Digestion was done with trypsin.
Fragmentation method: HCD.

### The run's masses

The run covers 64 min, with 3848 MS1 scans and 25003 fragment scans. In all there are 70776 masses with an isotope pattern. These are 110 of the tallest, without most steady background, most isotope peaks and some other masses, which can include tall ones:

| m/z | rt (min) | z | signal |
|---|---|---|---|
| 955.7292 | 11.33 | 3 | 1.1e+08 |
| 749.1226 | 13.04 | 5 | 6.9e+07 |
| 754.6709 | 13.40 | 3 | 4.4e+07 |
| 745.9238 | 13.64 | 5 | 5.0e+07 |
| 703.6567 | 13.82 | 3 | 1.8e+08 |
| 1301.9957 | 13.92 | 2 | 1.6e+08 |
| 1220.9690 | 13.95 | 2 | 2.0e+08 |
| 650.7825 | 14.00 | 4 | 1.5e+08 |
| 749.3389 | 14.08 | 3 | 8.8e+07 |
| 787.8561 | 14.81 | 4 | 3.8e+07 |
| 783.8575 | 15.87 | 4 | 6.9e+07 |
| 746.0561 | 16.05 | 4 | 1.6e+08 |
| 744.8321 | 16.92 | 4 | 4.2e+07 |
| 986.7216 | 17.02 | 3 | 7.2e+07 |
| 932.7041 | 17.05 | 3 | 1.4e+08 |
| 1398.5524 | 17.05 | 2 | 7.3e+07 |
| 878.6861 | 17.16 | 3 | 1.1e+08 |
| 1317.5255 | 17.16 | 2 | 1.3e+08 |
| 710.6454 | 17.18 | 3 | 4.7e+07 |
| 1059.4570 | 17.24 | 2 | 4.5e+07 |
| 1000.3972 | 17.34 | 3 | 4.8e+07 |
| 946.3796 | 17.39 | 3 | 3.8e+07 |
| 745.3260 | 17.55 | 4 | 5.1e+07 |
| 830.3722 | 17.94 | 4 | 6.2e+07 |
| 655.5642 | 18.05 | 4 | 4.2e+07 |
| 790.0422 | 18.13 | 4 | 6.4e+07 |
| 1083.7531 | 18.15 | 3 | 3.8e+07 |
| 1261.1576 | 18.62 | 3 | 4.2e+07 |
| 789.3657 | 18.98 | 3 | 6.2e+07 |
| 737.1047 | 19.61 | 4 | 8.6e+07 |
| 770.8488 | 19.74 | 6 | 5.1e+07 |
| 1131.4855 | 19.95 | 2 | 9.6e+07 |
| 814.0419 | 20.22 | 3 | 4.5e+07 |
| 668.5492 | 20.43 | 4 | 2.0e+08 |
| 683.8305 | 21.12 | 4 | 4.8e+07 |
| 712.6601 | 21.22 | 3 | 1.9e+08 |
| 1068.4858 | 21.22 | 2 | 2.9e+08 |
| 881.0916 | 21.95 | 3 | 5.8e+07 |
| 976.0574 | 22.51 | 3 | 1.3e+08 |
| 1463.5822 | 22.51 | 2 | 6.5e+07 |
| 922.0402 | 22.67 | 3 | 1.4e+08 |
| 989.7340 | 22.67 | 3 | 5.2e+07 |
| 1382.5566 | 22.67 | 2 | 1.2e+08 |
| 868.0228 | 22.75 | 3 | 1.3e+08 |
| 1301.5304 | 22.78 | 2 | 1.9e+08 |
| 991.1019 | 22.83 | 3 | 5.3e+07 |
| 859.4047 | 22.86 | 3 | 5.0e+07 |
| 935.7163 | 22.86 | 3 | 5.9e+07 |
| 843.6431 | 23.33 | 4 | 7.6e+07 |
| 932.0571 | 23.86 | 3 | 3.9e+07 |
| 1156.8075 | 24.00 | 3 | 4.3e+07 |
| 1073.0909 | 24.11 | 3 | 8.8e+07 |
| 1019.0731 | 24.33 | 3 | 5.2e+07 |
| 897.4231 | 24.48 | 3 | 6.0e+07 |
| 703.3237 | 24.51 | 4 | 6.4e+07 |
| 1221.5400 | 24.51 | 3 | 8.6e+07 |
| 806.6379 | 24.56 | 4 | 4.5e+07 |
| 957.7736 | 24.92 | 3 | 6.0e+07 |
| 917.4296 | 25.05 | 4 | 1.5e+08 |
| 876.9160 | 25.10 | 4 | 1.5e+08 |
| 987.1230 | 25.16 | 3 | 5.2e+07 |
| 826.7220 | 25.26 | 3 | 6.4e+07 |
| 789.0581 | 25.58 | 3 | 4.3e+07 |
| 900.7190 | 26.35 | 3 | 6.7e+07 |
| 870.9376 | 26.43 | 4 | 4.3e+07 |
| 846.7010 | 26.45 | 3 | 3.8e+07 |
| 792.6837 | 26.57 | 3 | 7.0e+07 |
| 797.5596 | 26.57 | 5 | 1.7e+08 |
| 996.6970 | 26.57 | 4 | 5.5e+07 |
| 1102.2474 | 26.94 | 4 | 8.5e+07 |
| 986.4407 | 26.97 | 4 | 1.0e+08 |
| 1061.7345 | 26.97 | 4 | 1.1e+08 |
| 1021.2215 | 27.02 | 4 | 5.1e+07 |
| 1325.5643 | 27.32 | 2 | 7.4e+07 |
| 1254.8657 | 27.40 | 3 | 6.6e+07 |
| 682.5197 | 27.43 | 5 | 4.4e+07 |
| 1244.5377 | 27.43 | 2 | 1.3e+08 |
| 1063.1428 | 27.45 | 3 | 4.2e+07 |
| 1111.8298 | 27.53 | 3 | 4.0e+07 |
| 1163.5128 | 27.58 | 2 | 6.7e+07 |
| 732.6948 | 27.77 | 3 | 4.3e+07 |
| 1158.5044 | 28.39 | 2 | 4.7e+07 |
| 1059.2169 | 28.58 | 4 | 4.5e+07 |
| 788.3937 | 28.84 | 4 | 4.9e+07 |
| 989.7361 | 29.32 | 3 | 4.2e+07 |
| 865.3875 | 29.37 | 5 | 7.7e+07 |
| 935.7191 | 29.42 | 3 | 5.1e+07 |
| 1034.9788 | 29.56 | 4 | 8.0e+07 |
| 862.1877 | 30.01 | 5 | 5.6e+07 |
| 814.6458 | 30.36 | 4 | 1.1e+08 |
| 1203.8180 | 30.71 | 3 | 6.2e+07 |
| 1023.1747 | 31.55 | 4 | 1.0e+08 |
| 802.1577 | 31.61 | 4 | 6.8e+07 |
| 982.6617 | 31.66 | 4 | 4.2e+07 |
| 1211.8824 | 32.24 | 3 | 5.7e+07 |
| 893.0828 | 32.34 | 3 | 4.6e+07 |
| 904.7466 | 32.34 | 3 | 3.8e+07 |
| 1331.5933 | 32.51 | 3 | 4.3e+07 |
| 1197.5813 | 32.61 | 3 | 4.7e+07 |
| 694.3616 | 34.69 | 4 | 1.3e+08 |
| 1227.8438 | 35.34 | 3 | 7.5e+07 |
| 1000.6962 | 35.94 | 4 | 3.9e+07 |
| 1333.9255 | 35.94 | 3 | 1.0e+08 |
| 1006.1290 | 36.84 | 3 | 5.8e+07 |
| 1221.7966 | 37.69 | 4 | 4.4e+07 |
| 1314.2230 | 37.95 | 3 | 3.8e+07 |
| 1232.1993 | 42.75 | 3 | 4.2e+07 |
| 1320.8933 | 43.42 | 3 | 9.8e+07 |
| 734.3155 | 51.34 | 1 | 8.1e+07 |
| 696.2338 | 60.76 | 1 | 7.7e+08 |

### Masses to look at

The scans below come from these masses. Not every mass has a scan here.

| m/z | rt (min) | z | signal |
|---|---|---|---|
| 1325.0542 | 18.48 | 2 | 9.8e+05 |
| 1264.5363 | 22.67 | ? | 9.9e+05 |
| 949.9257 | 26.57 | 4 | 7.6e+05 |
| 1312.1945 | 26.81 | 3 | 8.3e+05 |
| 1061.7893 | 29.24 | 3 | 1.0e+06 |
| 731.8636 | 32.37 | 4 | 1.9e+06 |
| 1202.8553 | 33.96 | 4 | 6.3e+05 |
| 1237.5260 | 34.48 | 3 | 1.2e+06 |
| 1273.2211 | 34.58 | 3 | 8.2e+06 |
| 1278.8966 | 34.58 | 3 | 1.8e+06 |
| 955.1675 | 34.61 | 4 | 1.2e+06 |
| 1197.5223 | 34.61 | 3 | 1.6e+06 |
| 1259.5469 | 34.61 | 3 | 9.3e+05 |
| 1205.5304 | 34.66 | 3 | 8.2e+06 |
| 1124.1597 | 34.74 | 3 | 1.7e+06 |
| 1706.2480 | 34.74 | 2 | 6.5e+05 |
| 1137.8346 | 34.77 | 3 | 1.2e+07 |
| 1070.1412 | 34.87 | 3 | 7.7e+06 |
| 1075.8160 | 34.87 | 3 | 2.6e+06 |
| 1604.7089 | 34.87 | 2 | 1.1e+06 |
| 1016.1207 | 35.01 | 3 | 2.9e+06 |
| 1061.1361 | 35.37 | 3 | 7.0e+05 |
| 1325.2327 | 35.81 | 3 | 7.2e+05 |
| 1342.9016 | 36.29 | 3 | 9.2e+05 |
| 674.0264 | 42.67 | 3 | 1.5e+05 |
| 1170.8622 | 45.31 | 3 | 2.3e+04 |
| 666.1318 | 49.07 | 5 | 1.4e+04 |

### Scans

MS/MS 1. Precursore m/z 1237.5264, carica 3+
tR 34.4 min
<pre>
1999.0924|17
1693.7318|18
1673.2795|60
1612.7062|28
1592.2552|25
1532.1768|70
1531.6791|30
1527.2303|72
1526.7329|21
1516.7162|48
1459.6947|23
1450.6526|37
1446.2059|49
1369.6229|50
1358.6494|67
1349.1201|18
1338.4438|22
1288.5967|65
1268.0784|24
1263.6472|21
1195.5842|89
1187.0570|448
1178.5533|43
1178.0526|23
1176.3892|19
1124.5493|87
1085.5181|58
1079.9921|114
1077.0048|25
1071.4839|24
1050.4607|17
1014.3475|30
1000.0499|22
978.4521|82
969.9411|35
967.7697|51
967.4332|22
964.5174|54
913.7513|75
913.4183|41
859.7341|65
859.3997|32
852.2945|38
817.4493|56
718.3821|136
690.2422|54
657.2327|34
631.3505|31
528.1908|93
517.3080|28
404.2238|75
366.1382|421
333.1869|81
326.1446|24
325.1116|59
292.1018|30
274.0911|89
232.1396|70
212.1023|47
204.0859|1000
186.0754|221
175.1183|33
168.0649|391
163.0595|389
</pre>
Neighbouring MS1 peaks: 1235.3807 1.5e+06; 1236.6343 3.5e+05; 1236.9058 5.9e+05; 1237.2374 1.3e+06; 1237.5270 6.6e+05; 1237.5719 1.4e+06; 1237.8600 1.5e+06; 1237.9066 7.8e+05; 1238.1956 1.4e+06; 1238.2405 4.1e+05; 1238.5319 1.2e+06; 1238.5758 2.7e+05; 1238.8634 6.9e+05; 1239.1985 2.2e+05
Best candidate: ITPNNNGTYAC[Carbamidomethyl]FVSNLATGR, glycosylated (about 1541 Da of glycan, composition uncertain) (prob. 0.90)
Peaks accounted for: 175.1183 is y1 | 232.1396 is y2 | 333.1869 is y3 | 404.2238 is y4 | 517.3080 is y5 | 631.3505 is y6 | 718.3821 is y7 | 817.4493 is y8 | 964.5174 is y9 | 1124.5493 is y10 | 1195.5842 is y11 | 1358.6494 is y12 | 1459.6947 is y13 | 1516.7162 is y14 | 978.4521 is y18++ | 1178.5533 is y11-NH3 | 969.9411 is y18-NH3++ | 168.0649 is HexNAc-2H2O | 186.0754 is HexNAc-H2O | 204.0859 is HexNAc | 366.1382 is HexHexNAc | 528.1908 is Hex2HexNAc | 859.3997 is Y2+++ | 913.4183 is Y3+++ | 967.4332 is Y4+++ | 1085.5181 is Y0++ | 1187.0570 is Y1++ | 1288.5967 is Y2++ | 1369.6229 is Y3++ | 1450.6526 is Y4++ | 1531.6791 is Y5++ | 212.1023 is internal PN | 326.1446 is internal PNN | 859.7341 is Y2+++ 13C | 913.7513 is Y3+++ 13C | 967.7697 is Y4+++ 13C | 1532.1768 is Y5++ 13C

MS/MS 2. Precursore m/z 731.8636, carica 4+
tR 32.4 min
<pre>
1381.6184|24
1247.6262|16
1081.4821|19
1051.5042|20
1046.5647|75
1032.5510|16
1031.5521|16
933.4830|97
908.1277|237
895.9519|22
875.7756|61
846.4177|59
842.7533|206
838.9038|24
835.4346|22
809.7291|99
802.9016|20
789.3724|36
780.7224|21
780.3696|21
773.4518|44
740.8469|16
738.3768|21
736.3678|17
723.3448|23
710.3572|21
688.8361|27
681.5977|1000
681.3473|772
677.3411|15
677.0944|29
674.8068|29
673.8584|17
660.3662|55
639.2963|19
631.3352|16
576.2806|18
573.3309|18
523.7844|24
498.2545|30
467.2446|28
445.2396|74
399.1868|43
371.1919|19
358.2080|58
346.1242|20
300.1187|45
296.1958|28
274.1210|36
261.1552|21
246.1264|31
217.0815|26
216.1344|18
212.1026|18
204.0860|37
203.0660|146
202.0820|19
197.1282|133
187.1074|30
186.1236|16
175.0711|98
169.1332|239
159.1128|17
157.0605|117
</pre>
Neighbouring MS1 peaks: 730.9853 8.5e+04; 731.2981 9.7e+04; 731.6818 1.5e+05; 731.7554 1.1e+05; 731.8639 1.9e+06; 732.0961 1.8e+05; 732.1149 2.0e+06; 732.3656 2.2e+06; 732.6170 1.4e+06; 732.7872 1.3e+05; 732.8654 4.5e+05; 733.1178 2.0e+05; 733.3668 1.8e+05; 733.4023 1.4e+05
Best candidate: SDPVVSYRETVSEESNVLC[Carbamidomethyl]LSKSPNK (prob. 0.99)
Peaks accounted for: 261.1552 is y2 | 358.2080 is y3 | 445.2396 is y4 | 573.3309 is y5 | 660.3662 is y6 | 773.4518 is y7 | 933.4830 is y8 | 467.2446 is y8++ | 1046.5647 is y9 | 523.7844 is y9++ | 673.8584 is y12++ | 738.3768 is y13++ | 802.9016 is y14++ | 846.4177 is y15++ | 895.9519 is y16++ | 780.7224 is y20+++ | 809.7291 is y21+++ | 842.7533 is y22+++ | 875.7756 is y23+++ | 908.1277 is y24+++ | 681.3473 is y24++++ | 203.0660 is b2 | 300.1187 is b3 | 399.1868 is b4 | 498.2545 is b5 | 175.0711 is a2 | 371.1919 is a4 | 296.1958 is internal PVV | 346.1242 is internal SEE | 681.5977 is y24++++ 13C

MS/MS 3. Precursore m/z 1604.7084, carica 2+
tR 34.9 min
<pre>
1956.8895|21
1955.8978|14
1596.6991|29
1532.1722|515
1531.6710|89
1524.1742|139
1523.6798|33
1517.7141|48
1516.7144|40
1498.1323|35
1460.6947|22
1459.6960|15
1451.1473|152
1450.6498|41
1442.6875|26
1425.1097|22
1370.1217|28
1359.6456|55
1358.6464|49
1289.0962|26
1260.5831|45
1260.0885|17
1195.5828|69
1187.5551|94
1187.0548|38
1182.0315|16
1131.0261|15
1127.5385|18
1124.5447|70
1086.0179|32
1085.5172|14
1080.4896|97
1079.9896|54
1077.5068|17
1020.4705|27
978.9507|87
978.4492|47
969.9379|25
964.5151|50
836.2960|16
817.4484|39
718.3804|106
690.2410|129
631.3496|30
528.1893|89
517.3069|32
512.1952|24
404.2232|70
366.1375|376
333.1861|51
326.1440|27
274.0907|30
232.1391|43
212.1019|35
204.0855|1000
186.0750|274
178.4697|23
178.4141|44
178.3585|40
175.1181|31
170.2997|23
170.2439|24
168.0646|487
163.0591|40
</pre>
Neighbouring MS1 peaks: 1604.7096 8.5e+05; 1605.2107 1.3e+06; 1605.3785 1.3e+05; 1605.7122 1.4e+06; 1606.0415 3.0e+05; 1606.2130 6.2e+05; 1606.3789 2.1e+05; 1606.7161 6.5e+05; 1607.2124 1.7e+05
Best candidate: ITPNNNGTYAC[Carbamidomethyl]FVSNLATGR, glycosylated (about 1038 Da of glycan, composition uncertain) (prob. 0.90)
Peaks accounted for: 175.1181 is y1 | 232.1391 is y2 | 333.1861 is y3 | 404.2232 is y4 | 517.3069 is y5 | 631.3496 is y6 | 718.3804 is y7 | 817.4484 is y8 | 964.5151 is y9 | 1124.5447 is y10 | 1195.5828 is y11 | 1358.6464 is y12 | 1459.6960 is y13 | 1516.7144 is y14 | 1955.8978 is y18 | 978.4492 is y18++ | 969.9379 is y18-NH3++ | 168.0646 is HexNAc-2H2O | 186.0750 is HexNAc-H2O | 204.0855 is HexNAc | 366.1375 is HexHexNAc | 512.1952 is HexHexNAcFuc | 528.1893 is Hex2HexNAc | 1085.5172 is Y0++ | 1187.0548 is Y1++ | 1260.0885 is Y1+Fuc++ | 1450.6498 is Y4++ | 1531.6710 is Y5++ | 212.1019 is internal PN | 326.1440 is internal PNN | 978.9507 is y18++ 13C | 1086.0179 is Y0++ 13C | 1187.5551 is Y1++ 13C | 1260.5831 is Y1+Fuc++ 13C | 1359.6456 is y12 13C | 1460.6947 is y13 13C | 1517.7141 is y14 13C | 1956.8895 is y18 13C

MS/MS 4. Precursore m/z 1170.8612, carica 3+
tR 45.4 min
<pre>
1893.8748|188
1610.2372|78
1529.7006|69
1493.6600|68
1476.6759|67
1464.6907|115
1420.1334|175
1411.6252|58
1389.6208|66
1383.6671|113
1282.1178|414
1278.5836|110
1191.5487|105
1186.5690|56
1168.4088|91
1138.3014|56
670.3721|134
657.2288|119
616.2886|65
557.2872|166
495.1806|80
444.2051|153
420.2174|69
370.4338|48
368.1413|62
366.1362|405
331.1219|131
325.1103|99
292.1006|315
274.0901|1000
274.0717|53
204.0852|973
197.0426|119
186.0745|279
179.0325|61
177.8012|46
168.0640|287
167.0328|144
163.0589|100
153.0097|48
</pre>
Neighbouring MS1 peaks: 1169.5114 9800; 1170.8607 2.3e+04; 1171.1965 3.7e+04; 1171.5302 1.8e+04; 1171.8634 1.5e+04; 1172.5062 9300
Best candidate: no peptide assigned

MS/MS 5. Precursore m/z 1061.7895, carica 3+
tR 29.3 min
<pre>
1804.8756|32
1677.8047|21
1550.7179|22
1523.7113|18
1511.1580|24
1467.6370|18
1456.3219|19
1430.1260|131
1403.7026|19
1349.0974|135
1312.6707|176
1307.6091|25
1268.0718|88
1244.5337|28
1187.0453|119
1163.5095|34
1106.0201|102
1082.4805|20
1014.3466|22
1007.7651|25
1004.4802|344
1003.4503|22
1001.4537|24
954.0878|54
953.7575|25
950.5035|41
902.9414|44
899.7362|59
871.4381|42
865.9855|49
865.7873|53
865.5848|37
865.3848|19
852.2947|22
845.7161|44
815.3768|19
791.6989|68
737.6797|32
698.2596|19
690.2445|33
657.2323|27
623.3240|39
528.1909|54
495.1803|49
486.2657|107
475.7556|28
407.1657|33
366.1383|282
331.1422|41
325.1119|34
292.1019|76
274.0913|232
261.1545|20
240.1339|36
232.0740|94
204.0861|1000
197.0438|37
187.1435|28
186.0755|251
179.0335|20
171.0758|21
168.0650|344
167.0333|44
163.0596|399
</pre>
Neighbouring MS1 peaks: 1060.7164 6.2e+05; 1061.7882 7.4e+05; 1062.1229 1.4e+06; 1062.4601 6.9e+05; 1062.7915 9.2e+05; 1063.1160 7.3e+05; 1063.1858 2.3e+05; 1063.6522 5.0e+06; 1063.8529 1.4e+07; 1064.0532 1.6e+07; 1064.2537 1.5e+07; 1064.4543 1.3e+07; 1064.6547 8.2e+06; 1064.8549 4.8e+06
Best candidate: AC[Carbamidomethyl]VAGFTNITFHPQNK plus an N-glycan near 1378 Da; its composition is open (prob. 0.90)
Peaks accounted for: 261.1545 is y2 | 486.2657 is y4 | 623.3240 is y5 | 871.4381 is y7 | 1403.7026 is y12 | 232.0740 is b2 | 331.1422 is b3 | 168.0650 is HexNAc-2H2O | 186.0755 is HexNAc-H2O | 204.0861 is HexNAc | 366.1383 is HexHexNAc | 528.1909 is Hex2HexNAc | 737.6797 is Y2+++ | 791.6989 is Y3+++ | 845.7161 is Y4+++ | 899.7362 is Y5+++ | 902.9414 is Y0++ | 1004.4802 is Y1++ | 1106.0201 is Y2++ | 1187.0453 is Y3++ | 1268.0718 is Y4++ | 1349.0974 is Y5++ | 1804.8756 is Y0

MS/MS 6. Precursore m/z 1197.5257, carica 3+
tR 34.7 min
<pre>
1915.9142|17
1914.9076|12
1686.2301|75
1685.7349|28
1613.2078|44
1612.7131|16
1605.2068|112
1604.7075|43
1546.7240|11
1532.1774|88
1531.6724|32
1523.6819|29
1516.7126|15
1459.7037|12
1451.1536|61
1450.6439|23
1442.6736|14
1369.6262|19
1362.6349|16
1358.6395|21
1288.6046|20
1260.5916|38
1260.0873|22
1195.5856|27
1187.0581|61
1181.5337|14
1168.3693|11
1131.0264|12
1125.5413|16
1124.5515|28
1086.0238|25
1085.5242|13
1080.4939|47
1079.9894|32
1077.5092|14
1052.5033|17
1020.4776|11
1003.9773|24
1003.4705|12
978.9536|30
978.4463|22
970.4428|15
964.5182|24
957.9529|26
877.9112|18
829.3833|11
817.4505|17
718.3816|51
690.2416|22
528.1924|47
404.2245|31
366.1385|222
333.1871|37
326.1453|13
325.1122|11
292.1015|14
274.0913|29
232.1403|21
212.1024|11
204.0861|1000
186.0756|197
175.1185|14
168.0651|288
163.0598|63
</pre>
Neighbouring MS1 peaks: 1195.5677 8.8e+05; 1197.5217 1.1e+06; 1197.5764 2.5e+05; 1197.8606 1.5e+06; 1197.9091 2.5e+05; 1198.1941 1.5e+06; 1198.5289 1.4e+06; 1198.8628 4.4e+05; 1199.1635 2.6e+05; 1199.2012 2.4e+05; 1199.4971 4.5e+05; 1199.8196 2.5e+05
Best candidate: ITPNNNGTYAC[Carbamidomethyl]FVSNLATGR, glycosylated (about 1420 Da of glycan, composition uncertain), taking the precursor as the M+1 isotope peak (prob. 0.90)
Peaks accounted for: 175.1185 is y1 | 232.1403 is y2 | 333.1871 is y3 | 404.2245 is y4 | 718.3816 is y7 | 817.4505 is y8 | 964.5182 is y9 | 1124.5515 is y10 | 1195.5856 is y11 | 1358.6395 is y12 | 1459.7037 is y13 | 1516.7126 is y14 | 978.4463 is y18++ | 1442.6736 is y13-NH3 | 168.0651 is HexNAc-2H2O | 186.0756 is HexNAc-H2O | 204.0861 is HexNAc | 366.1385 is HexHexNAc | 528.1924 is Hex2HexNAc | 1085.5242 is Y0++ | 1187.0581 is Y1++ | 1288.6046 is Y2++ | 1369.6262 is Y3++ | 1450.6439 is Y4++ | 1531.6724 is Y5++ | 212.1024 is internal PN | 326.1453 is internal PNN | 978.9536 is y18++ 13C | 1086.0238 is Y0++ 13C | 1451.1536 is Y4++ 13C | 1532.1774 is Y5++ 13C

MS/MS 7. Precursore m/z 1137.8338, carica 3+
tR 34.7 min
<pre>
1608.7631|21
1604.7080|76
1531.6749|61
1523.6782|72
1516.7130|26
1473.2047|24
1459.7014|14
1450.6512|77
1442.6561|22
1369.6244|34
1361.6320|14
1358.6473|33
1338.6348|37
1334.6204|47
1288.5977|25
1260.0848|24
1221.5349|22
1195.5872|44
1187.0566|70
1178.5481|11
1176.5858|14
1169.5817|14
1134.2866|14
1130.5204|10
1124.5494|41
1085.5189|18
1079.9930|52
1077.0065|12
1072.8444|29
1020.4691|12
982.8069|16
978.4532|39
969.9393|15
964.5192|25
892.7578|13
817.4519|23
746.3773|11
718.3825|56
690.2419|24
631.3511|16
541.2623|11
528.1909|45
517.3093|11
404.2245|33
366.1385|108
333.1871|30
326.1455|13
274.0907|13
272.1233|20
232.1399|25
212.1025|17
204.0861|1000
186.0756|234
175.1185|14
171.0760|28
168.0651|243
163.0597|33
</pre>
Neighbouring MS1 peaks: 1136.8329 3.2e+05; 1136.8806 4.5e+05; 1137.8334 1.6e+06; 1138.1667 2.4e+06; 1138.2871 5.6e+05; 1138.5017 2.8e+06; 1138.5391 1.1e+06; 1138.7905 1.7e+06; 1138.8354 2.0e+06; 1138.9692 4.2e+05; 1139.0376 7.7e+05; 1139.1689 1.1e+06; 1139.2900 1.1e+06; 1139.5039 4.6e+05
Best candidate: ITPNNN[Glycan:HexNAc3Hex3Fuc1]GTYAC[Carbamidomethyl]FVSNLATGR (prob. 0.90)
Peaks accounted for: 175.1185 is y1 | 232.1399 is y2 | 333.1871 is y3 | 404.2245 is y4 | 517.3093 is y5 | 631.3511 is y6 | 718.3825 is y7 | 817.4519 is y8 | 964.5192 is y9 | 1124.5494 is y10 | 1195.5872 is y11 | 1358.6473 is y12 | 1459.7014 is y13 | 1516.7130 is y14 | 978.4532 is y18++ | 969.9393 is y18-NH3++ | 1020.4691 is y19-NH3++ | 168.0651 is HexNAc-2H2O | 186.0756 is HexNAc-H2O | 204.0861 is HexNAc | 366.1385 is HexHexNAc | 528.1909 is Hex2HexNAc | 1085.5189 is Y0++ | 1187.0566 is Y1++ | 1260.0848 is Y1+Fuc++ | 1288.5977 is Y2++ | 1361.6320 is Y2+Fuc++ | 1369.6244 is Y3++ | 1450.6512 is Y4++ | 1531.6749 is Y5++ | 212.1025 is internal PN | 326.1455 is internal PNN

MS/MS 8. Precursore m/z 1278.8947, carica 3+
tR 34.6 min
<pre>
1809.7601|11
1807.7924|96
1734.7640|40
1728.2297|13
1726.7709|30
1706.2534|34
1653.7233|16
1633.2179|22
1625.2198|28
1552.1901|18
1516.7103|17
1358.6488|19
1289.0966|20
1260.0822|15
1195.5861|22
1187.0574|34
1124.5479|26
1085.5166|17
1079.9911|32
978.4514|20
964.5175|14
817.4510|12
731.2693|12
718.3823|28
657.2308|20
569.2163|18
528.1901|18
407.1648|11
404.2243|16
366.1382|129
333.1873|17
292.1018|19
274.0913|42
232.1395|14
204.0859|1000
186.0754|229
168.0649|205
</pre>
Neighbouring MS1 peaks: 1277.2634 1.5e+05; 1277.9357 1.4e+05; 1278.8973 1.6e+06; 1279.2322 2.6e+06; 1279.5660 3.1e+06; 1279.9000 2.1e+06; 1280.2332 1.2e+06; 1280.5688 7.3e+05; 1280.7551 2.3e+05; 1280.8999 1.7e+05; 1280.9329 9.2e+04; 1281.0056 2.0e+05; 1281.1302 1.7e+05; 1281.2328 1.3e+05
Best candidate: ITPNNNGTYAC[Carbamidomethyl]FVSNLATGR carrying about 1664 Da of N-glycan of unsettled composition, taking the precursor as the M+1 isotope peak (prob. 0.90)
Peaks accounted for: 232.1395 is y2 | 333.1873 is y3 | 404.2243 is y4 | 718.3823 is y7 | 817.4510 is y8 | 964.5175 is y9 | 1124.5479 is y10 | 1195.5861 is y11 | 1358.6488 is y12 | 1516.7103 is y14 | 978.4514 is y18++ | 1653.7233 is b15 | 168.0649 is HexNAc-2H2O | 186.0754 is HexNAc-H2O | 204.0859 is HexNAc | 366.1382 is HexHexNAc | 528.1901 is Hex2HexNAc | 1085.5166 is Y0++ | 1187.0574 is Y1++

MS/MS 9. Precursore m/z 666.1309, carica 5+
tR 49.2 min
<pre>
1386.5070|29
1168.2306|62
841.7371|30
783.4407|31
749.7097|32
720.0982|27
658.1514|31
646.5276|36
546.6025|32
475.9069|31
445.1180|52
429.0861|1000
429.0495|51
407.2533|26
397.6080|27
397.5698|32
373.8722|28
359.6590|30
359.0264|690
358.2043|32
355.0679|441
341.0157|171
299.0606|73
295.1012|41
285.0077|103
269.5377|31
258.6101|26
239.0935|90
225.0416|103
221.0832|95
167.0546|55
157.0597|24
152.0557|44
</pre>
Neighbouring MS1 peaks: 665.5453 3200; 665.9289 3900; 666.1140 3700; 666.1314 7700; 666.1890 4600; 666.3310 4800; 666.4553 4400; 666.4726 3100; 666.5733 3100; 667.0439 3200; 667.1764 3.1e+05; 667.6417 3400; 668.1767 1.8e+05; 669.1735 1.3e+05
Best candidate: unknown

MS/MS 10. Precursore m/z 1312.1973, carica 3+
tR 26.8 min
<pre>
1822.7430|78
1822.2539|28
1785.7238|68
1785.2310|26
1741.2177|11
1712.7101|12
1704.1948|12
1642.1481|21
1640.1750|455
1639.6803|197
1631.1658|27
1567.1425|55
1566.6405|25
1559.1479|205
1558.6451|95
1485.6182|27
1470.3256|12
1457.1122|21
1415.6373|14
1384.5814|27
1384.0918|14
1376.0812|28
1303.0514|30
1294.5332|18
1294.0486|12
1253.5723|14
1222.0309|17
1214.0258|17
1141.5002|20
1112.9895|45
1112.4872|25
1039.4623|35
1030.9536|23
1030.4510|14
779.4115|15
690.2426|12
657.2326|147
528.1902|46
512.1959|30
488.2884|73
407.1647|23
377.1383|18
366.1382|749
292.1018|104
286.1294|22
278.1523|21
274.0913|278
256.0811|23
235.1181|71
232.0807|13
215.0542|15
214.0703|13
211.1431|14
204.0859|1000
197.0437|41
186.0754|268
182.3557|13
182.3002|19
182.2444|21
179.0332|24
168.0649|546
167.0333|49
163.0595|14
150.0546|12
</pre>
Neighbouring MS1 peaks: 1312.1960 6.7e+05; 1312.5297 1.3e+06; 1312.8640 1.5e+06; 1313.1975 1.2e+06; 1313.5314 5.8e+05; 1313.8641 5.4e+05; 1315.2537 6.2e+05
Best candidate: HPC[Carbamidomethyl]N[Glycan:HexNAc4Hex5Fuc1NeuAc1]ITEEDYQPLMK (prob. 0.90)
Peaks accounted for: 278.1523 is y2 | 488.2884 is y4 | 779.4115 is y6 | 1253.5723 is y10 | 235.1181 is b2 | 377.1383 is b3-H2O | 168.0649 is HexNAc-2H2O | 186.0754 is HexNAc-H2O | 204.0859 is HexNAc | 274.0913 is NeuAc-H2O | 292.1018 is NeuAc | 366.1382 is HexHexNAc | 512.1959 is HexHexNAcFuc | 528.1902 is Hex2HexNAc | 657.2326 is HexHexNAcNeuAc | 1039.4623 is Y1++ | 1112.4872 is Y1+Fuc++ | 1214.0258 is Y2+Fuc++ | 1222.0309 is Y3++ | 1303.0514 is Y4++ | 211.1431 is internal PL | 1112.9895 is Y1+Fuc++ 13C

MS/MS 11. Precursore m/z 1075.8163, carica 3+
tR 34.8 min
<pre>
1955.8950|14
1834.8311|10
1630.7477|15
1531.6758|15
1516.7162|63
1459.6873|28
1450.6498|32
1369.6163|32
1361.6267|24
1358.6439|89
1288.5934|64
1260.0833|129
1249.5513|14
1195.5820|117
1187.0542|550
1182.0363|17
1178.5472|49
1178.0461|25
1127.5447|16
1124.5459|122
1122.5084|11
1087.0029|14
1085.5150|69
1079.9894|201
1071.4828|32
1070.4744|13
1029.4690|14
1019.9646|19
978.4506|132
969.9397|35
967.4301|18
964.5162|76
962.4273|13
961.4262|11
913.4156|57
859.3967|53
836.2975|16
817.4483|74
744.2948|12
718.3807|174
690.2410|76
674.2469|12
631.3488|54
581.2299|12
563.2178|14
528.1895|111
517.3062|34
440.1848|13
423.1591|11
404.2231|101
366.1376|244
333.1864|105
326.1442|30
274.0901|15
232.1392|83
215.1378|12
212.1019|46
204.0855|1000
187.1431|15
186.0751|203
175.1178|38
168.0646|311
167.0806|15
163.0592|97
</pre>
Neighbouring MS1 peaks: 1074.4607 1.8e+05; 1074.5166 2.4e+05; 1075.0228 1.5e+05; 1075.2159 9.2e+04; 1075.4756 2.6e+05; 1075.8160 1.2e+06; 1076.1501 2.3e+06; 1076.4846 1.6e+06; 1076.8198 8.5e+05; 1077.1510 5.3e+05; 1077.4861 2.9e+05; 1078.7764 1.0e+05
Best candidate: ITPNNNGTYAC[Carbamidomethyl]FVSNLATGR carrying about 1054 Da of N-glycan of unsettled composition, taking the precursor as the M+1 isotope peak (prob. 0.90)
Peaks accounted for: 175.1178 is y1 | 232.1392 is y2 | 333.1864 is y3 | 404.2231 is y4 | 517.3062 is y5 | 631.3488 is y6 | 718.3807 is y7 | 817.4483 is y8 | 964.5162 is y9 | 1124.5459 is y10 | 1195.5820 is y11 | 1358.6439 is y12 | 1459.6873 is y13 | 1516.7162 is y14 | 1630.7477 is y15 | 1955.8950 is y18 | 978.4506 is y18++ | 215.1378 is b2 | 1178.5472 is y11-NH3 | 969.9397 is y18-NH3++ | 1019.9646 is y19-H2O++ | 187.1431 is a2 | 168.0646 is HexNAc-2H2O | 186.0751 is HexNAc-H2O | 204.0855 is HexNAc | 366.1376 is HexHexNAc | 528.1895 is Hex2HexNAc | 859.3967 is Y2+++ | 913.4156 is Y3+++ | 967.4301 is Y4+++ | 1085.5150 is Y0++ | 1187.0542 is Y1++ | 1288.5934 is Y2++ | 1369.6163 is Y3++ | 1450.6498 is Y4++ | 1531.6758 is Y5++ | 212.1019 is internal PN | 326.1442 is internal PNN | 440.1848 is internal PNNN

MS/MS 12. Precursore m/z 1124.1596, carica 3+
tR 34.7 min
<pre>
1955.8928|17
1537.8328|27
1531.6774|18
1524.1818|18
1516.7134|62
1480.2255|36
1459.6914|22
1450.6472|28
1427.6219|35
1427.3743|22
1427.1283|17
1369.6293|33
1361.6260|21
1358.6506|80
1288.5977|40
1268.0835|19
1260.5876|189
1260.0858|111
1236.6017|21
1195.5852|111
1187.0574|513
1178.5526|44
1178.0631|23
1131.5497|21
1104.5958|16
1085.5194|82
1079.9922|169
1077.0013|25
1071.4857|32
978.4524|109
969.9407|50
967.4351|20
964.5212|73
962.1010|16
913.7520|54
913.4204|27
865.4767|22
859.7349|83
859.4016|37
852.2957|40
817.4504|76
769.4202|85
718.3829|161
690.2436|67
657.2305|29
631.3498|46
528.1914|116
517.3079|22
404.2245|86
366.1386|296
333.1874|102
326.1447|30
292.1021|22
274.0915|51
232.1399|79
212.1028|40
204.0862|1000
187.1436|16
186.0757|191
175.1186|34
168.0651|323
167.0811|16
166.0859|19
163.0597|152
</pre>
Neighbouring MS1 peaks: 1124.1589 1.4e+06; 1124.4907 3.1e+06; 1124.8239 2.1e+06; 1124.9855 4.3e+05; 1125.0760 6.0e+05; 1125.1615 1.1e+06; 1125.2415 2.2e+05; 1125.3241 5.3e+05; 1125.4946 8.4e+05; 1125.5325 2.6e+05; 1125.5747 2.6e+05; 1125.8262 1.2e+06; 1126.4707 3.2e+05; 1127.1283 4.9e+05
Best candidate: ITPNNNGTYAC[Carbamidomethyl]FVSNLATGR, glycosylated (about 1200 Da of glycan, composition uncertain) (prob. 0.90)
Peaks accounted for: 175.1186 is y1 | 232.1399 is y2 | 333.1874 is y3 | 404.2245 is y4 | 517.3079 is y5 | 631.3498 is y6 | 718.3829 is y7 | 817.4504 is y8 | 964.5212 is y9 | 1195.5852 is y11 | 1358.6506 is y12 | 1459.6914 is y13 | 1516.7134 is y14 | 1955.8928 is y18 | 978.4524 is y18++ | 1178.5526 is y11-NH3 | 969.9407 is y18-NH3++ | 187.1436 is a2 | 168.0651 is HexNAc-2H2O | 186.0757 is HexNAc-H2O | 204.0862 is HexNAc | 366.1386 is HexHexNAc | 528.1914 is Hex2HexNAc | 859.4016 is Y2+++ | 913.4204 is Y3+++ | 967.4351 is Y4+++ | 1085.5194 is Y0++ | 1187.0574 is Y1++ | 1260.0858 is Y1+Fuc++ | 1288.5977 is Y2++ | 1361.6260 is Y2+Fuc++ | 1369.6293 is Y3++ | 1450.6472 is Y4++ | 1531.6774 is Y5++ | 212.1028 is internal PN | 326.1447 is internal PNN | 859.7349 is Y2+++ 13C | 913.7520 is Y3+++ 13C | 1260.5876 is Y1+Fuc++ 13C

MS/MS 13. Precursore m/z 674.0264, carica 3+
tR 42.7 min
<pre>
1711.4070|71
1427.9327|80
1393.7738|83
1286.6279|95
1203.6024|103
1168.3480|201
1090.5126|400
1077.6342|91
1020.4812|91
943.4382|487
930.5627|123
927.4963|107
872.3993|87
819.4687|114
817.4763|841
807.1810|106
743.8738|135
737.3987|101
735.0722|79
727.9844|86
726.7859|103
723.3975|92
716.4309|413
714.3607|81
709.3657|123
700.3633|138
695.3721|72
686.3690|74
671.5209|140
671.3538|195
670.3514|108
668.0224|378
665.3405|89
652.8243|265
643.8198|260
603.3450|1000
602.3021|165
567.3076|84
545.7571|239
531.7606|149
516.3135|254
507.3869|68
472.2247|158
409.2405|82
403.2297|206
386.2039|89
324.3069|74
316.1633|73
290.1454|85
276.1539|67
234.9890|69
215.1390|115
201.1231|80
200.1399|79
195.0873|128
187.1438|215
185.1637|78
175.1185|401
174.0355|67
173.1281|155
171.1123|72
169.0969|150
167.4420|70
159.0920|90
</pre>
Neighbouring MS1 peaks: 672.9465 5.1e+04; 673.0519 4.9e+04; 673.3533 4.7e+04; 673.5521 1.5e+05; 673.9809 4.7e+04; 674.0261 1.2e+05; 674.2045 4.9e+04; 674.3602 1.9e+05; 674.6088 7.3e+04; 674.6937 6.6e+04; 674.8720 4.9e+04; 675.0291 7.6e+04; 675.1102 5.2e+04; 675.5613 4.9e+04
Best candidate: APFAAHGYGAFLTLSILDR (prob. 0.99)
Peaks accounted for: 175.1185 is y1 | 290.1454 is y2 | 403.2297 is y3 | 516.3135 is y4 | 603.3450 is y5 | 716.4309 is y6 | 817.4763 is y7 | 409.2405 is y7++ | 930.5627 is y8 | 1077.6342 is y9 | 169.0969 is b2 | 316.1633 is b3 | 872.3993 is b9 | 943.4382 is b10 | 472.2247 is b10++ | 1090.5126 is b11 | 545.7571 is b11++ | 1203.6024 is b12 | 602.3021 is b12++ | 652.8243 is b13++ | 709.3657 is b14++ | 386.2039 is y3-NH3 | 1286.6279 is b13-H2O | 643.8198 is b13-H2O++ | 700.3633 is b14-H2O++ | 743.8738 is b15-H2O++ | 668.0224 is p-H2O+++ | 173.1281 is internal LS-CO | 187.1438 is internal LT-CO | 195.0873 is internal HG | 201.1231 is internal LS | 215.1390 is internal LT

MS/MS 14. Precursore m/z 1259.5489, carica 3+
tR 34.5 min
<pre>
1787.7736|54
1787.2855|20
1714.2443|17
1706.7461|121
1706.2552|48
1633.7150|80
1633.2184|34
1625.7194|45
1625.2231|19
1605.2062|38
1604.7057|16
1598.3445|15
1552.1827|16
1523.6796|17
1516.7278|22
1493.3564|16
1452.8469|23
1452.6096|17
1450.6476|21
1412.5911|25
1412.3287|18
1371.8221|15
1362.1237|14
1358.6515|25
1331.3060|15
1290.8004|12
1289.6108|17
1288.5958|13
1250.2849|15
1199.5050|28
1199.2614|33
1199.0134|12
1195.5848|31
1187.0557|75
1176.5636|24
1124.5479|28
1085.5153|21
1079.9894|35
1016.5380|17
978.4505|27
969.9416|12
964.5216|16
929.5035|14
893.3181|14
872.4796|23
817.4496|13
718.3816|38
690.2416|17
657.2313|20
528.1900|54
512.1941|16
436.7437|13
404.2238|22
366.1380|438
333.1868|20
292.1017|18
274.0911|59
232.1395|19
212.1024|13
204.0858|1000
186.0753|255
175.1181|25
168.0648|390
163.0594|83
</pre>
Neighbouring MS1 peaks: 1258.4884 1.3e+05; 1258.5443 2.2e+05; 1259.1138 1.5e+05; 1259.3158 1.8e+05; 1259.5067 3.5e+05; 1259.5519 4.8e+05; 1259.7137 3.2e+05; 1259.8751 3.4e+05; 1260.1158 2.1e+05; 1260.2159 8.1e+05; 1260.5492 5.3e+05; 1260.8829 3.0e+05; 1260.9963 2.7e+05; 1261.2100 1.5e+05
Best candidate: ITPNNNGTYAC[Carbamidomethyl]FVSNLATGR plus an N-glycan near 1607 Da; its composition is open (prob. 0.90)
Peaks accounted for: 175.1181 is y1 | 232.1395 is y2 | 333.1868 is y3 | 404.2238 is y4 | 718.3816 is y7 | 817.4496 is y8 | 964.5216 is y9 | 1124.5479 is y10 | 1195.5848 is y11 | 1358.6515 is y12 | 1516.7278 is y14 | 978.4505 is y18++ | 969.9416 is y18-NH3++ | 168.0648 is HexNAc-2H2O | 186.0753 is HexNAc-H2O | 204.0858 is HexNAc | 366.1380 is HexHexNAc | 512.1941 is HexHexNAcFuc | 528.1900 is Hex2HexNAc | 1085.5153 is Y0++ | 1187.0557 is Y1++ | 1288.5958 is Y2++ | 1450.6476 is Y4++ | 212.1024 is internal PN

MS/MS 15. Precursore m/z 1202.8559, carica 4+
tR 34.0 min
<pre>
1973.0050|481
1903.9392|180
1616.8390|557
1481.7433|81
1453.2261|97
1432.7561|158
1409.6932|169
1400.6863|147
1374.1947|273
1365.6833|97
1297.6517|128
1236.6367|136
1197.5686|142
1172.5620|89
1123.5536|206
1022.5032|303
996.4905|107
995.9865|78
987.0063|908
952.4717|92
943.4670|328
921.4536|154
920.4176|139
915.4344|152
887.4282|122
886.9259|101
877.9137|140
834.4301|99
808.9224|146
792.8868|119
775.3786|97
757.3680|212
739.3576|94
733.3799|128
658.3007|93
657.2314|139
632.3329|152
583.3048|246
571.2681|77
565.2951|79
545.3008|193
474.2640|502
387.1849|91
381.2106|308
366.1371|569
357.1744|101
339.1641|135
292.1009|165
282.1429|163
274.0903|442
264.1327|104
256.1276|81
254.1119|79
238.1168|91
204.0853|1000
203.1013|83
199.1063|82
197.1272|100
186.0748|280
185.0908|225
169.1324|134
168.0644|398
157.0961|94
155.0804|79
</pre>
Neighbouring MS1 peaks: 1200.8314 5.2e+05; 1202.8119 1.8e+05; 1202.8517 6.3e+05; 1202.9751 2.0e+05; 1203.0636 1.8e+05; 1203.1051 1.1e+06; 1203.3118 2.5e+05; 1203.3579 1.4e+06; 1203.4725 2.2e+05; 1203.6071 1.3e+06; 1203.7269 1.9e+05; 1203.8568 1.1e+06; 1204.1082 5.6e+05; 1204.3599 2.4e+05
Best candidate: TVLYPYC[Carbamidomethyl]APYALELDYRQNLIQKELTGYNADVIC[Carbamidomethyl]LQEVDR selected as M+1 (prob. 0.20) or TVLYPYC[Carbamidomethyl]APYALELDYRQNLIQKELTGYNADVIC[Carbamidomethyl]LQ[Deamidated]EVDR (prob. 0.15) or LTGGQMC[Carbamidomethyl]RPHLLHSPGLPWLDGGKAALSAAAAHHHNPWTVSPFSK (prob. 0.05)
Fragments explained for the first candidate: none

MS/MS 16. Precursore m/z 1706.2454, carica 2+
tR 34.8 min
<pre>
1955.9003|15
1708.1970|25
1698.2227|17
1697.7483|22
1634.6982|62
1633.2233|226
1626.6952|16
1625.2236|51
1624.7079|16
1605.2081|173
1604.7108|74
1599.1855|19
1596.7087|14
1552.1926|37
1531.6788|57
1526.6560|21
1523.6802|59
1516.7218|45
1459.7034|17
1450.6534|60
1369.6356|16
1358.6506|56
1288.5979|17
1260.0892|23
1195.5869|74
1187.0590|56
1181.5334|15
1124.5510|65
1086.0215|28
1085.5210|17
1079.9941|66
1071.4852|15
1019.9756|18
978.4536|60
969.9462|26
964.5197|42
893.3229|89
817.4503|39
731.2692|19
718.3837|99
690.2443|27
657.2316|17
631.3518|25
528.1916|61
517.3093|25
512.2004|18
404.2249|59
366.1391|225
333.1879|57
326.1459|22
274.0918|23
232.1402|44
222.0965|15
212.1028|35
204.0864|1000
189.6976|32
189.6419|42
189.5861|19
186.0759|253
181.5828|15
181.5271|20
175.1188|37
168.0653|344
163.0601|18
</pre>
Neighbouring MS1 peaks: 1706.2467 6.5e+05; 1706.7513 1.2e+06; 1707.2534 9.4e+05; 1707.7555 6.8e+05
Best candidate: ITPNNNGTYAC[Carbamidomethyl]FVSNLATGR carrying about 1241 Da of N-glycan of unsettled composition (prob. 0.90)
Peaks accounted for: 175.1188 is y1 | 232.1402 is y2 | 333.1879 is y3 | 404.2249 is y4 | 517.3093 is y5 | 631.3518 is y6 | 718.3837 is y7 | 817.4503 is y8 | 964.5197 is y9 | 1124.5510 is y10 | 1195.5869 is y11 | 1358.6506 is y12 | 1459.7034 is y13 | 1516.7218 is y14 | 1955.9003 is y18 | 978.4536 is y18++ | 969.9462 is y18-NH3++ | 1019.9756 is y19-H2O++ | 168.0653 is HexNAc-2H2O | 186.0759 is HexNAc-H2O | 204.0864 is HexNAc | 366.1391 is HexHexNAc | 512.2004 is HexHexNAcFuc | 528.1916 is Hex2HexNAc | 1085.5210 is Y0++ | 1187.0590 is Y1++ | 1260.0892 is Y1+Fuc++ | 1288.5979 is Y2++ | 1369.6356 is Y3++ | 1450.6534 is Y4++ | 1531.6788 is Y5++ | 212.1028 is internal PN | 326.1459 is internal PNN | 1086.0215 is Y0++ 13C

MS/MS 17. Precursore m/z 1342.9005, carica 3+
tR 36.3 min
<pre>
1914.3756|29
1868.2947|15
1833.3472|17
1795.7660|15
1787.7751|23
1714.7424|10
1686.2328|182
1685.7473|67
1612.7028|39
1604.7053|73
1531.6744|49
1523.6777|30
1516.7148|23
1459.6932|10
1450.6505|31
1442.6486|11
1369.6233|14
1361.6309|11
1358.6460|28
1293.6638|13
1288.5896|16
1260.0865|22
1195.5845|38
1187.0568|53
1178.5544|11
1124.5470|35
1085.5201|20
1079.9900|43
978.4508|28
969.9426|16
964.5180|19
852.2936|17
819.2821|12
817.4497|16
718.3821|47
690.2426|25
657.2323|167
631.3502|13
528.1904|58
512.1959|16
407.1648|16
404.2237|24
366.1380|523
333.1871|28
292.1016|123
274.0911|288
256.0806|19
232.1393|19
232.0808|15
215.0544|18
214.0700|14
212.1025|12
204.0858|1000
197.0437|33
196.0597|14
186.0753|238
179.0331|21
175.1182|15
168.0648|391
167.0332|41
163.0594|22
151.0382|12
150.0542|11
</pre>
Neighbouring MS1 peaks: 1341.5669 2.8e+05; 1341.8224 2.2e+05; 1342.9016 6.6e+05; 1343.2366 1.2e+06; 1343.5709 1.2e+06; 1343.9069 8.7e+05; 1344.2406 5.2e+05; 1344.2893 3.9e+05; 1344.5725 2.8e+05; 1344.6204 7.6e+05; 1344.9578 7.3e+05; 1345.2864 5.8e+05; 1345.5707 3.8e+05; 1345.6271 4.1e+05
Best candidate: ITPNNN[Glycan:HexNAc3Hex5Fuc1NeuAc1]GTYAC[Carbamidomethyl]FVSNLATGR (prob. 0.90)
Peaks accounted for: 175.1182 is y1 | 232.1393 is y2 | 333.1871 is y3 | 404.2237 is y4 | 631.3502 is y6 | 718.3821 is y7 | 817.4497 is y8 | 964.5180 is y9 | 1124.5470 is y10 | 1195.5845 is y11 | 1358.6460 is y12 | 1459.6932 is y13 | 1516.7148 is y14 | 978.4508 is y18++ | 1178.5544 is y11-NH3 | 969.9426 is y18-NH3++ | 168.0648 is HexNAc-2H2O | 186.0753 is HexNAc-H2O | 204.0858 is HexNAc | 274.0911 is NeuAc-H2O | 292.1016 is NeuAc | 366.1380 is HexHexNAc | 512.1959 is HexHexNAcFuc | 528.1904 is Hex2HexNAc | 657.2323 is HexHexNAcNeuAc | 1085.5201 is Y0++ | 1187.0568 is Y1++ | 1260.0865 is Y1+Fuc++ | 1288.5896 is Y2++ | 1361.6309 is Y2+Fuc++ | 1369.6233 is Y3++ | 1450.6505 is Y4++ | 1531.6744 is Y5++ | 212.1025 is internal PN

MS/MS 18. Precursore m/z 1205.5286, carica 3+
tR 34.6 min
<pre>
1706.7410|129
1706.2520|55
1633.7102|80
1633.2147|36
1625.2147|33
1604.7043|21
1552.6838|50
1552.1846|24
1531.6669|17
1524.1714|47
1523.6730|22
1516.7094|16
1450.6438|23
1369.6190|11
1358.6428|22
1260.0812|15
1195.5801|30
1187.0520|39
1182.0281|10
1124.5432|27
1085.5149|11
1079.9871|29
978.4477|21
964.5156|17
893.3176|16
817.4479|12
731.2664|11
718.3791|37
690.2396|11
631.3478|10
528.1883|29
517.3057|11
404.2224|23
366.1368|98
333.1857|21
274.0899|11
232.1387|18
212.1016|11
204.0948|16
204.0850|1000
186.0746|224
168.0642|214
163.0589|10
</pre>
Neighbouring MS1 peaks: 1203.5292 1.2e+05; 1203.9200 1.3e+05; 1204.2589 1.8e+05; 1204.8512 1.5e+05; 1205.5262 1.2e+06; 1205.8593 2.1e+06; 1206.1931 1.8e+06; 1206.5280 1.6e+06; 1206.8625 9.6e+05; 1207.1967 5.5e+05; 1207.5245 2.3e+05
Best candidate: ITPNNN[Glycan:HexNAc4Hex3Fuc1]GTYAC[Carbamidomethyl]FVSNLATGR (prob. 0.90)
Peaks accounted for: 232.1387 is y2 | 333.1857 is y3 | 404.2224 is y4 | 517.3057 is y5 | 631.3478 is y6 | 718.3791 is y7 | 817.4479 is y8 | 964.5156 is y9 | 1124.5432 is y10 | 1195.5801 is y11 | 1358.6428 is y12 | 1516.7094 is y14 | 978.4477 is y18++ | 168.0642 is HexNAc-2H2O | 186.0746 is HexNAc-H2O | 204.0850 is HexNAc | 366.1368 is HexHexNAc | 528.1883 is Hex2HexNAc | 1085.5149 is Y0++ | 1187.0520 is Y1++ | 1260.0812 is Y1+Fuc++ | 1369.6190 is Y3++ | 1450.6438 is Y4++ | 1531.6669 is Y5++ | 212.1016 is internal PN

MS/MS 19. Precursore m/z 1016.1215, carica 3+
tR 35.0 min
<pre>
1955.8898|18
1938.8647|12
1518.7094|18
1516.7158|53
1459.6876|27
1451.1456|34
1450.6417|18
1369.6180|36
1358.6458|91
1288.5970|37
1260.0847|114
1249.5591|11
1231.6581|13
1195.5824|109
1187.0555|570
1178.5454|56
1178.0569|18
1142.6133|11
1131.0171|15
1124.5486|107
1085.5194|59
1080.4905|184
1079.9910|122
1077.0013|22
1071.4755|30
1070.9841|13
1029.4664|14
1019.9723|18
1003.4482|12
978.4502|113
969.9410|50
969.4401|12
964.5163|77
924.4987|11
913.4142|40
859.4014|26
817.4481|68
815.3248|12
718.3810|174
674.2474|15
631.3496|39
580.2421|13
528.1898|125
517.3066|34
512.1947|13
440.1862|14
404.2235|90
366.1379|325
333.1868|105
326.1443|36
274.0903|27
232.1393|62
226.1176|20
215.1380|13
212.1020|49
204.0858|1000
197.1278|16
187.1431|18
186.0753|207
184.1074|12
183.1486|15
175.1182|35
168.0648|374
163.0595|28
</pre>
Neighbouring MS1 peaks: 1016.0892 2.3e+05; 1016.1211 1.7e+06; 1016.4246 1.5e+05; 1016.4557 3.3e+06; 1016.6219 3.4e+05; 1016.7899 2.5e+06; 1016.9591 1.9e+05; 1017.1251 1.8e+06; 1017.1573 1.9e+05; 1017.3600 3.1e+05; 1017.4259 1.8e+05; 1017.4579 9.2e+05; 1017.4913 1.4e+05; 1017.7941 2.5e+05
Best candidate: ITPNNN[Glycan:HexNAc2Hex2Fuc1]GTYAC[Carbamidomethyl]FVSNLATGR (prob. 0.90)
Peaks accounted for: 175.1182 is y1 | 232.1393 is y2 | 333.1868 is y3 | 404.2235 is y4 | 517.3066 is y5 | 631.3496 is y6 | 718.3810 is y7 | 817.4481 is y8 | 964.5163 is y9 | 1124.5486 is y10 | 1195.5824 is y11 | 1358.6458 is y12 | 1459.6876 is y13 | 1516.7158 is y14 | 1955.8898 is y18 | 978.4502 is y18++ | 215.1380 is b2 | 969.4401 is y18-H2O++ | 969.9410 is y18-NH3++ | 1019.9723 is y19-H2O++ | 197.1278 is b2-H2O | 1029.4664 is b10-NH3 | 187.1431 is a2 | 168.0648 is HexNAc-2H2O | 186.0753 is HexNAc-H2O | 204.0858 is HexNAc | 366.1379 is HexHexNAc | 512.1947 is HexHexNAcFuc | 528.1898 is Hex2HexNAc | 859.4014 is Y2+++ | 913.4142 is Y3+++ | 1085.5194 is Y0++ | 1187.0555 is Y1++ | 1260.0847 is Y1+Fuc++ | 1288.5970 is Y2++ | 1369.6180 is Y3++ | 1450.6417 is Y4++ | 184.1074 is internal PN-CO | 212.1020 is internal PN | 326.1443 is internal PNN | 440.1862 is internal PNNN | 1451.1456 is Y4++ 13C

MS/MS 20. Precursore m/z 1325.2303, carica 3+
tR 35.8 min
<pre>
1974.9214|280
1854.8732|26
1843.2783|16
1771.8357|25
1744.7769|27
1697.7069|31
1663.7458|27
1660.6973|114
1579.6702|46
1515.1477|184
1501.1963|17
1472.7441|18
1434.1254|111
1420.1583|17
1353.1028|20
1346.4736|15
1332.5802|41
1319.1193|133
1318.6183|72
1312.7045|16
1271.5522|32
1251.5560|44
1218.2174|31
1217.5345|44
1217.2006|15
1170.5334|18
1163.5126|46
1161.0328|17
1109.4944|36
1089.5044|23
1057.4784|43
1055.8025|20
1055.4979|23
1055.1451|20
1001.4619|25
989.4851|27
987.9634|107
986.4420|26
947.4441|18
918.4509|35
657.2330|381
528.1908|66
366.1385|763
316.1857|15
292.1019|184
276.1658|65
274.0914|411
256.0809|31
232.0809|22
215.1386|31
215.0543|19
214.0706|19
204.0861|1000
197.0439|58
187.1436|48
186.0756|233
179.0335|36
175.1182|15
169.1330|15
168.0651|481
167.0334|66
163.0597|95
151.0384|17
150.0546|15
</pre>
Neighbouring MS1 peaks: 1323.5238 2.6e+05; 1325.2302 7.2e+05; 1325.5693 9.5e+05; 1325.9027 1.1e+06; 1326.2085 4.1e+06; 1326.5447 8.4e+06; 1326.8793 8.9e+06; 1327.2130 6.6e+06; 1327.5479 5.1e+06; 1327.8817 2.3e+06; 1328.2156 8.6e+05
Best candidate: VC[Carbamidomethyl]QDC[Carbamidomethyl]PLLAPLNDTR plus an N-glycan near 2200 Da; its composition is open, taking the precursor as the M+2 isotope peak (prob. 0.90)
Peaks accounted for: 175.1182 is y1 | 276.1658 is y2 | 986.4420 is b8 | 1057.4784 is b9 | 168.0651 is HexNAc-2H2O | 186.0756 is HexNAc-H2O | 204.0861 is HexNAc | 366.1385 is HexHexNAc | 528.1908 is Hex2HexNAc | 987.9634 is Y1++ | 1089.5044 is Y2++ | 1170.5334 is Y3++ | 1251.5560 is Y4++ | 1332.5802 is Y5++ | 1771.8357 is Y0 | 1974.9214 is Y1

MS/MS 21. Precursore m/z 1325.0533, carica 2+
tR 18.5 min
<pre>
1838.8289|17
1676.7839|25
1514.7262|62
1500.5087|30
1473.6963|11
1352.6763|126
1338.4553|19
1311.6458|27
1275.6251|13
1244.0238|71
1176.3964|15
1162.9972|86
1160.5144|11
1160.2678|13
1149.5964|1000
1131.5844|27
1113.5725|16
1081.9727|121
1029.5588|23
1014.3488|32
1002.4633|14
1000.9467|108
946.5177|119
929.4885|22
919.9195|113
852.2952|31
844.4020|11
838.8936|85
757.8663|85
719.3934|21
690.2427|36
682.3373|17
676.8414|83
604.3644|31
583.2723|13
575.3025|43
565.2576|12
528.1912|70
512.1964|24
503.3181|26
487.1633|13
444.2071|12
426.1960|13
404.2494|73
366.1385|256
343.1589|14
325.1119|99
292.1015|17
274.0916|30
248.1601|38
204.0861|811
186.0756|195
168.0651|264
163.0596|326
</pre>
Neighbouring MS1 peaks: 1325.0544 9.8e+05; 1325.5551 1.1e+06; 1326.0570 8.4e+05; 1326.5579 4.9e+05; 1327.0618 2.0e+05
Best candidate: LNDTVGVTK with an N-glycan of about 1703 Da, composition not settled (prob. 0.90)
Peaks accounted for: 248.1601 is y2 | 404.2494 is y4 | 503.3181 is y5 | 604.3644 is y6 | 719.3934 is y7 | 343.1589 is b3 | 444.2071 is b4 | 426.1960 is b4-H2O | 583.2723 is b6-NH3 | 682.3373 is b7-NH3 | 168.0651 is HexNAc-2H2O | 186.0756 is HexNAc-H2O | 204.0861 is HexNAc | 366.1385 is HexHexNAc | 528.1912 is Hex2HexNAc | 575.3025 is Y1++ | 676.8414 is Y2++ | 757.8663 is Y3++ | 838.8936 is Y4++ | 919.9195 is Y5++ | 946.5177 is Y0 | 1149.5964 is Y1 | 1352.6763 is Y2 | 1514.7262 is Y3 | 1676.7839 is Y4 | 1838.8289 is Y5

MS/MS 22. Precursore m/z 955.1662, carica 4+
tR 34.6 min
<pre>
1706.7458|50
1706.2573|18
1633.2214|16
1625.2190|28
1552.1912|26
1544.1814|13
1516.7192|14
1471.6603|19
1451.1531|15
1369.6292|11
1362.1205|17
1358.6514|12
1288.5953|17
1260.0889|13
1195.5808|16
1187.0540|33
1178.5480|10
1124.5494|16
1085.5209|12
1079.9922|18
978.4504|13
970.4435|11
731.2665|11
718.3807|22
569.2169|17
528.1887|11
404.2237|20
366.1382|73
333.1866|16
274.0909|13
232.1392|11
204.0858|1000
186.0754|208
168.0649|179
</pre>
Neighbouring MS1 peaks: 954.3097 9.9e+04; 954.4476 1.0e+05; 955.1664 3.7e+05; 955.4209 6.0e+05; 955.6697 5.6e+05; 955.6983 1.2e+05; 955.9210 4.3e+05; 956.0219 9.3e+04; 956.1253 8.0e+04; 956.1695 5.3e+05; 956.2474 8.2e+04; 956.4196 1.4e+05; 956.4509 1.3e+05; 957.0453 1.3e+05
Best candidate: ITPNNN[Glycan:HexNAc5Hex3Fuc1]GTYAC[Carbamidomethyl]FVSNLATGR (prob. 0.90)
Peaks accounted for: 232.1392 is y2 | 333.1866 is y3 | 404.2237 is y4 | 718.3807 is y7 | 1124.5494 is y10 | 1195.5808 is y11 | 1358.6514 is y12 | 1516.7192 is y14 | 978.4504 is y18++ | 1178.5480 is y11-NH3 | 168.0649 is HexNAc-2H2O | 186.0754 is HexNAc-H2O | 204.0858 is HexNAc | 366.1382 is HexHexNAc | 528.1887 is Hex2HexNAc | 1085.5209 is Y0++ | 1187.0540 is Y1++ | 1260.0889 is Y1+Fuc++ | 1288.5953 is Y2++ | 1369.6292 is Y3++

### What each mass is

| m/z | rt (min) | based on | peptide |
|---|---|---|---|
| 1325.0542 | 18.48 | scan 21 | LNDTVGVTK with an N-glycan of about 1703 Da, composition not settled |
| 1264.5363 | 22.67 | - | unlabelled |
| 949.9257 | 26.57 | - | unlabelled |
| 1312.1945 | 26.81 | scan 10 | HPC[Carbamidomethyl]N[Glycan:HexNAc4Hex5Fuc1NeuAc1]ITEEDYQPLMK |
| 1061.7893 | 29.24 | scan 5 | AC[Carbamidomethyl]VAGFTNITFHPQNK plus an N-glycan near 1378 Da; its composition is open |
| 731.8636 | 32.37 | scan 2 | SDPVVSYRETVSEESNVLC[Carbamidomethyl]LSKSPNK |
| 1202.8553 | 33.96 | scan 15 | TVLYPYC[Carbamidomethyl]APYALELDYRQNLIQKELTGYNADVIC[Carbamidomethyl]LQEVDR selected as M+1 (only a guess) |
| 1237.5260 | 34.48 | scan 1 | ITPNNNGTYAC[Carbamidomethyl]FVSNLATGR with an N-glycan of about 1541 Da, composition not settled |
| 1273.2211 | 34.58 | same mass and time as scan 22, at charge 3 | ITPNNN[Glycan:HexNAc5Hex3Fuc1]GTYAC[Carbamidomethyl]FVSNLATGR |
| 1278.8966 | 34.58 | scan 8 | ITPNNNGTYAC[Carbamidomethyl]FVSNLATGR with an N-glycan of about 1664 Da, composition not settled, taking the precursor as the M+1 isotope peak |
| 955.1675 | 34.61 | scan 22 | ITPNNN[Glycan:HexNAc5Hex3Fuc1]GTYAC[Carbamidomethyl]FVSNLATGR |
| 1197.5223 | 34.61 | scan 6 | ITPNNNGTYAC[Carbamidomethyl]FVSNLATGR, glycosylated (about 1420 Da of glycan, composition uncertain), taking the precursor as the M+1 isotope peak |
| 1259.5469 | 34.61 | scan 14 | ITPNNNGTYAC[Carbamidomethyl]FVSNLATGR carrying about 1607 Da of N-glycan of unsettled composition |
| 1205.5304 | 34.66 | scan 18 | ITPNNN[Glycan:HexNAc4Hex3Fuc1]GTYAC[Carbamidomethyl]FVSNLATGR |
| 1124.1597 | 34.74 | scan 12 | ITPNNNGTYAC[Carbamidomethyl]FVSNLATGR, glycosylated (about 1200 Da of glycan, composition uncertain) |
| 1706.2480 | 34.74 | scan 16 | ITPNNNGTYAC[Carbamidomethyl]FVSNLATGR, glycosylated (about 1241 Da of glycan, composition uncertain) |
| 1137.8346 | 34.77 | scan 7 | ITPNNN[Glycan:HexNAc3Hex3Fuc1]GTYAC[Carbamidomethyl]FVSNLATGR |
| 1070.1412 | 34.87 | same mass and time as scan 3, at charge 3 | ITPNNNGTYAC[Carbamidomethyl]FVSNLATGR, glycosylated (about 1038 Da of glycan, composition uncertain) |
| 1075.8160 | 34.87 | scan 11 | ITPNNNGTYAC[Carbamidomethyl]FVSNLATGR carrying about 1054 Da of N-glycan of unsettled composition, taking the precursor as the M+1 isotope peak |
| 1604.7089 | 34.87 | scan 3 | ITPNNNGTYAC[Carbamidomethyl]FVSNLATGR with an N-glycan of about 1038 Da, composition not settled |
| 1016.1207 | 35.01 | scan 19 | ITPNNN[Glycan:HexNAc2Hex2Fuc1]GTYAC[Carbamidomethyl]FVSNLATGR |
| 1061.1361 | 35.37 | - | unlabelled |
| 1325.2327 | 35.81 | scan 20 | VC[Carbamidomethyl]QDC[Carbamidomethyl]PLLAPLNDTR with an N-glycan of about 2200 Da, composition not settled, taking the precursor as the M+2 isotope peak |
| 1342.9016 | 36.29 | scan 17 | ITPNNN[Glycan:HexNAc3Hex5Fuc1NeuAc1]GTYAC[Carbamidomethyl]FVSNLATGR |
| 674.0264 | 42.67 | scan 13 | APFAAHGYGAFLTLSILDR |
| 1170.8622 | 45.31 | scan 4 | unlabelled |
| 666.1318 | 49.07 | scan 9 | unlabelled |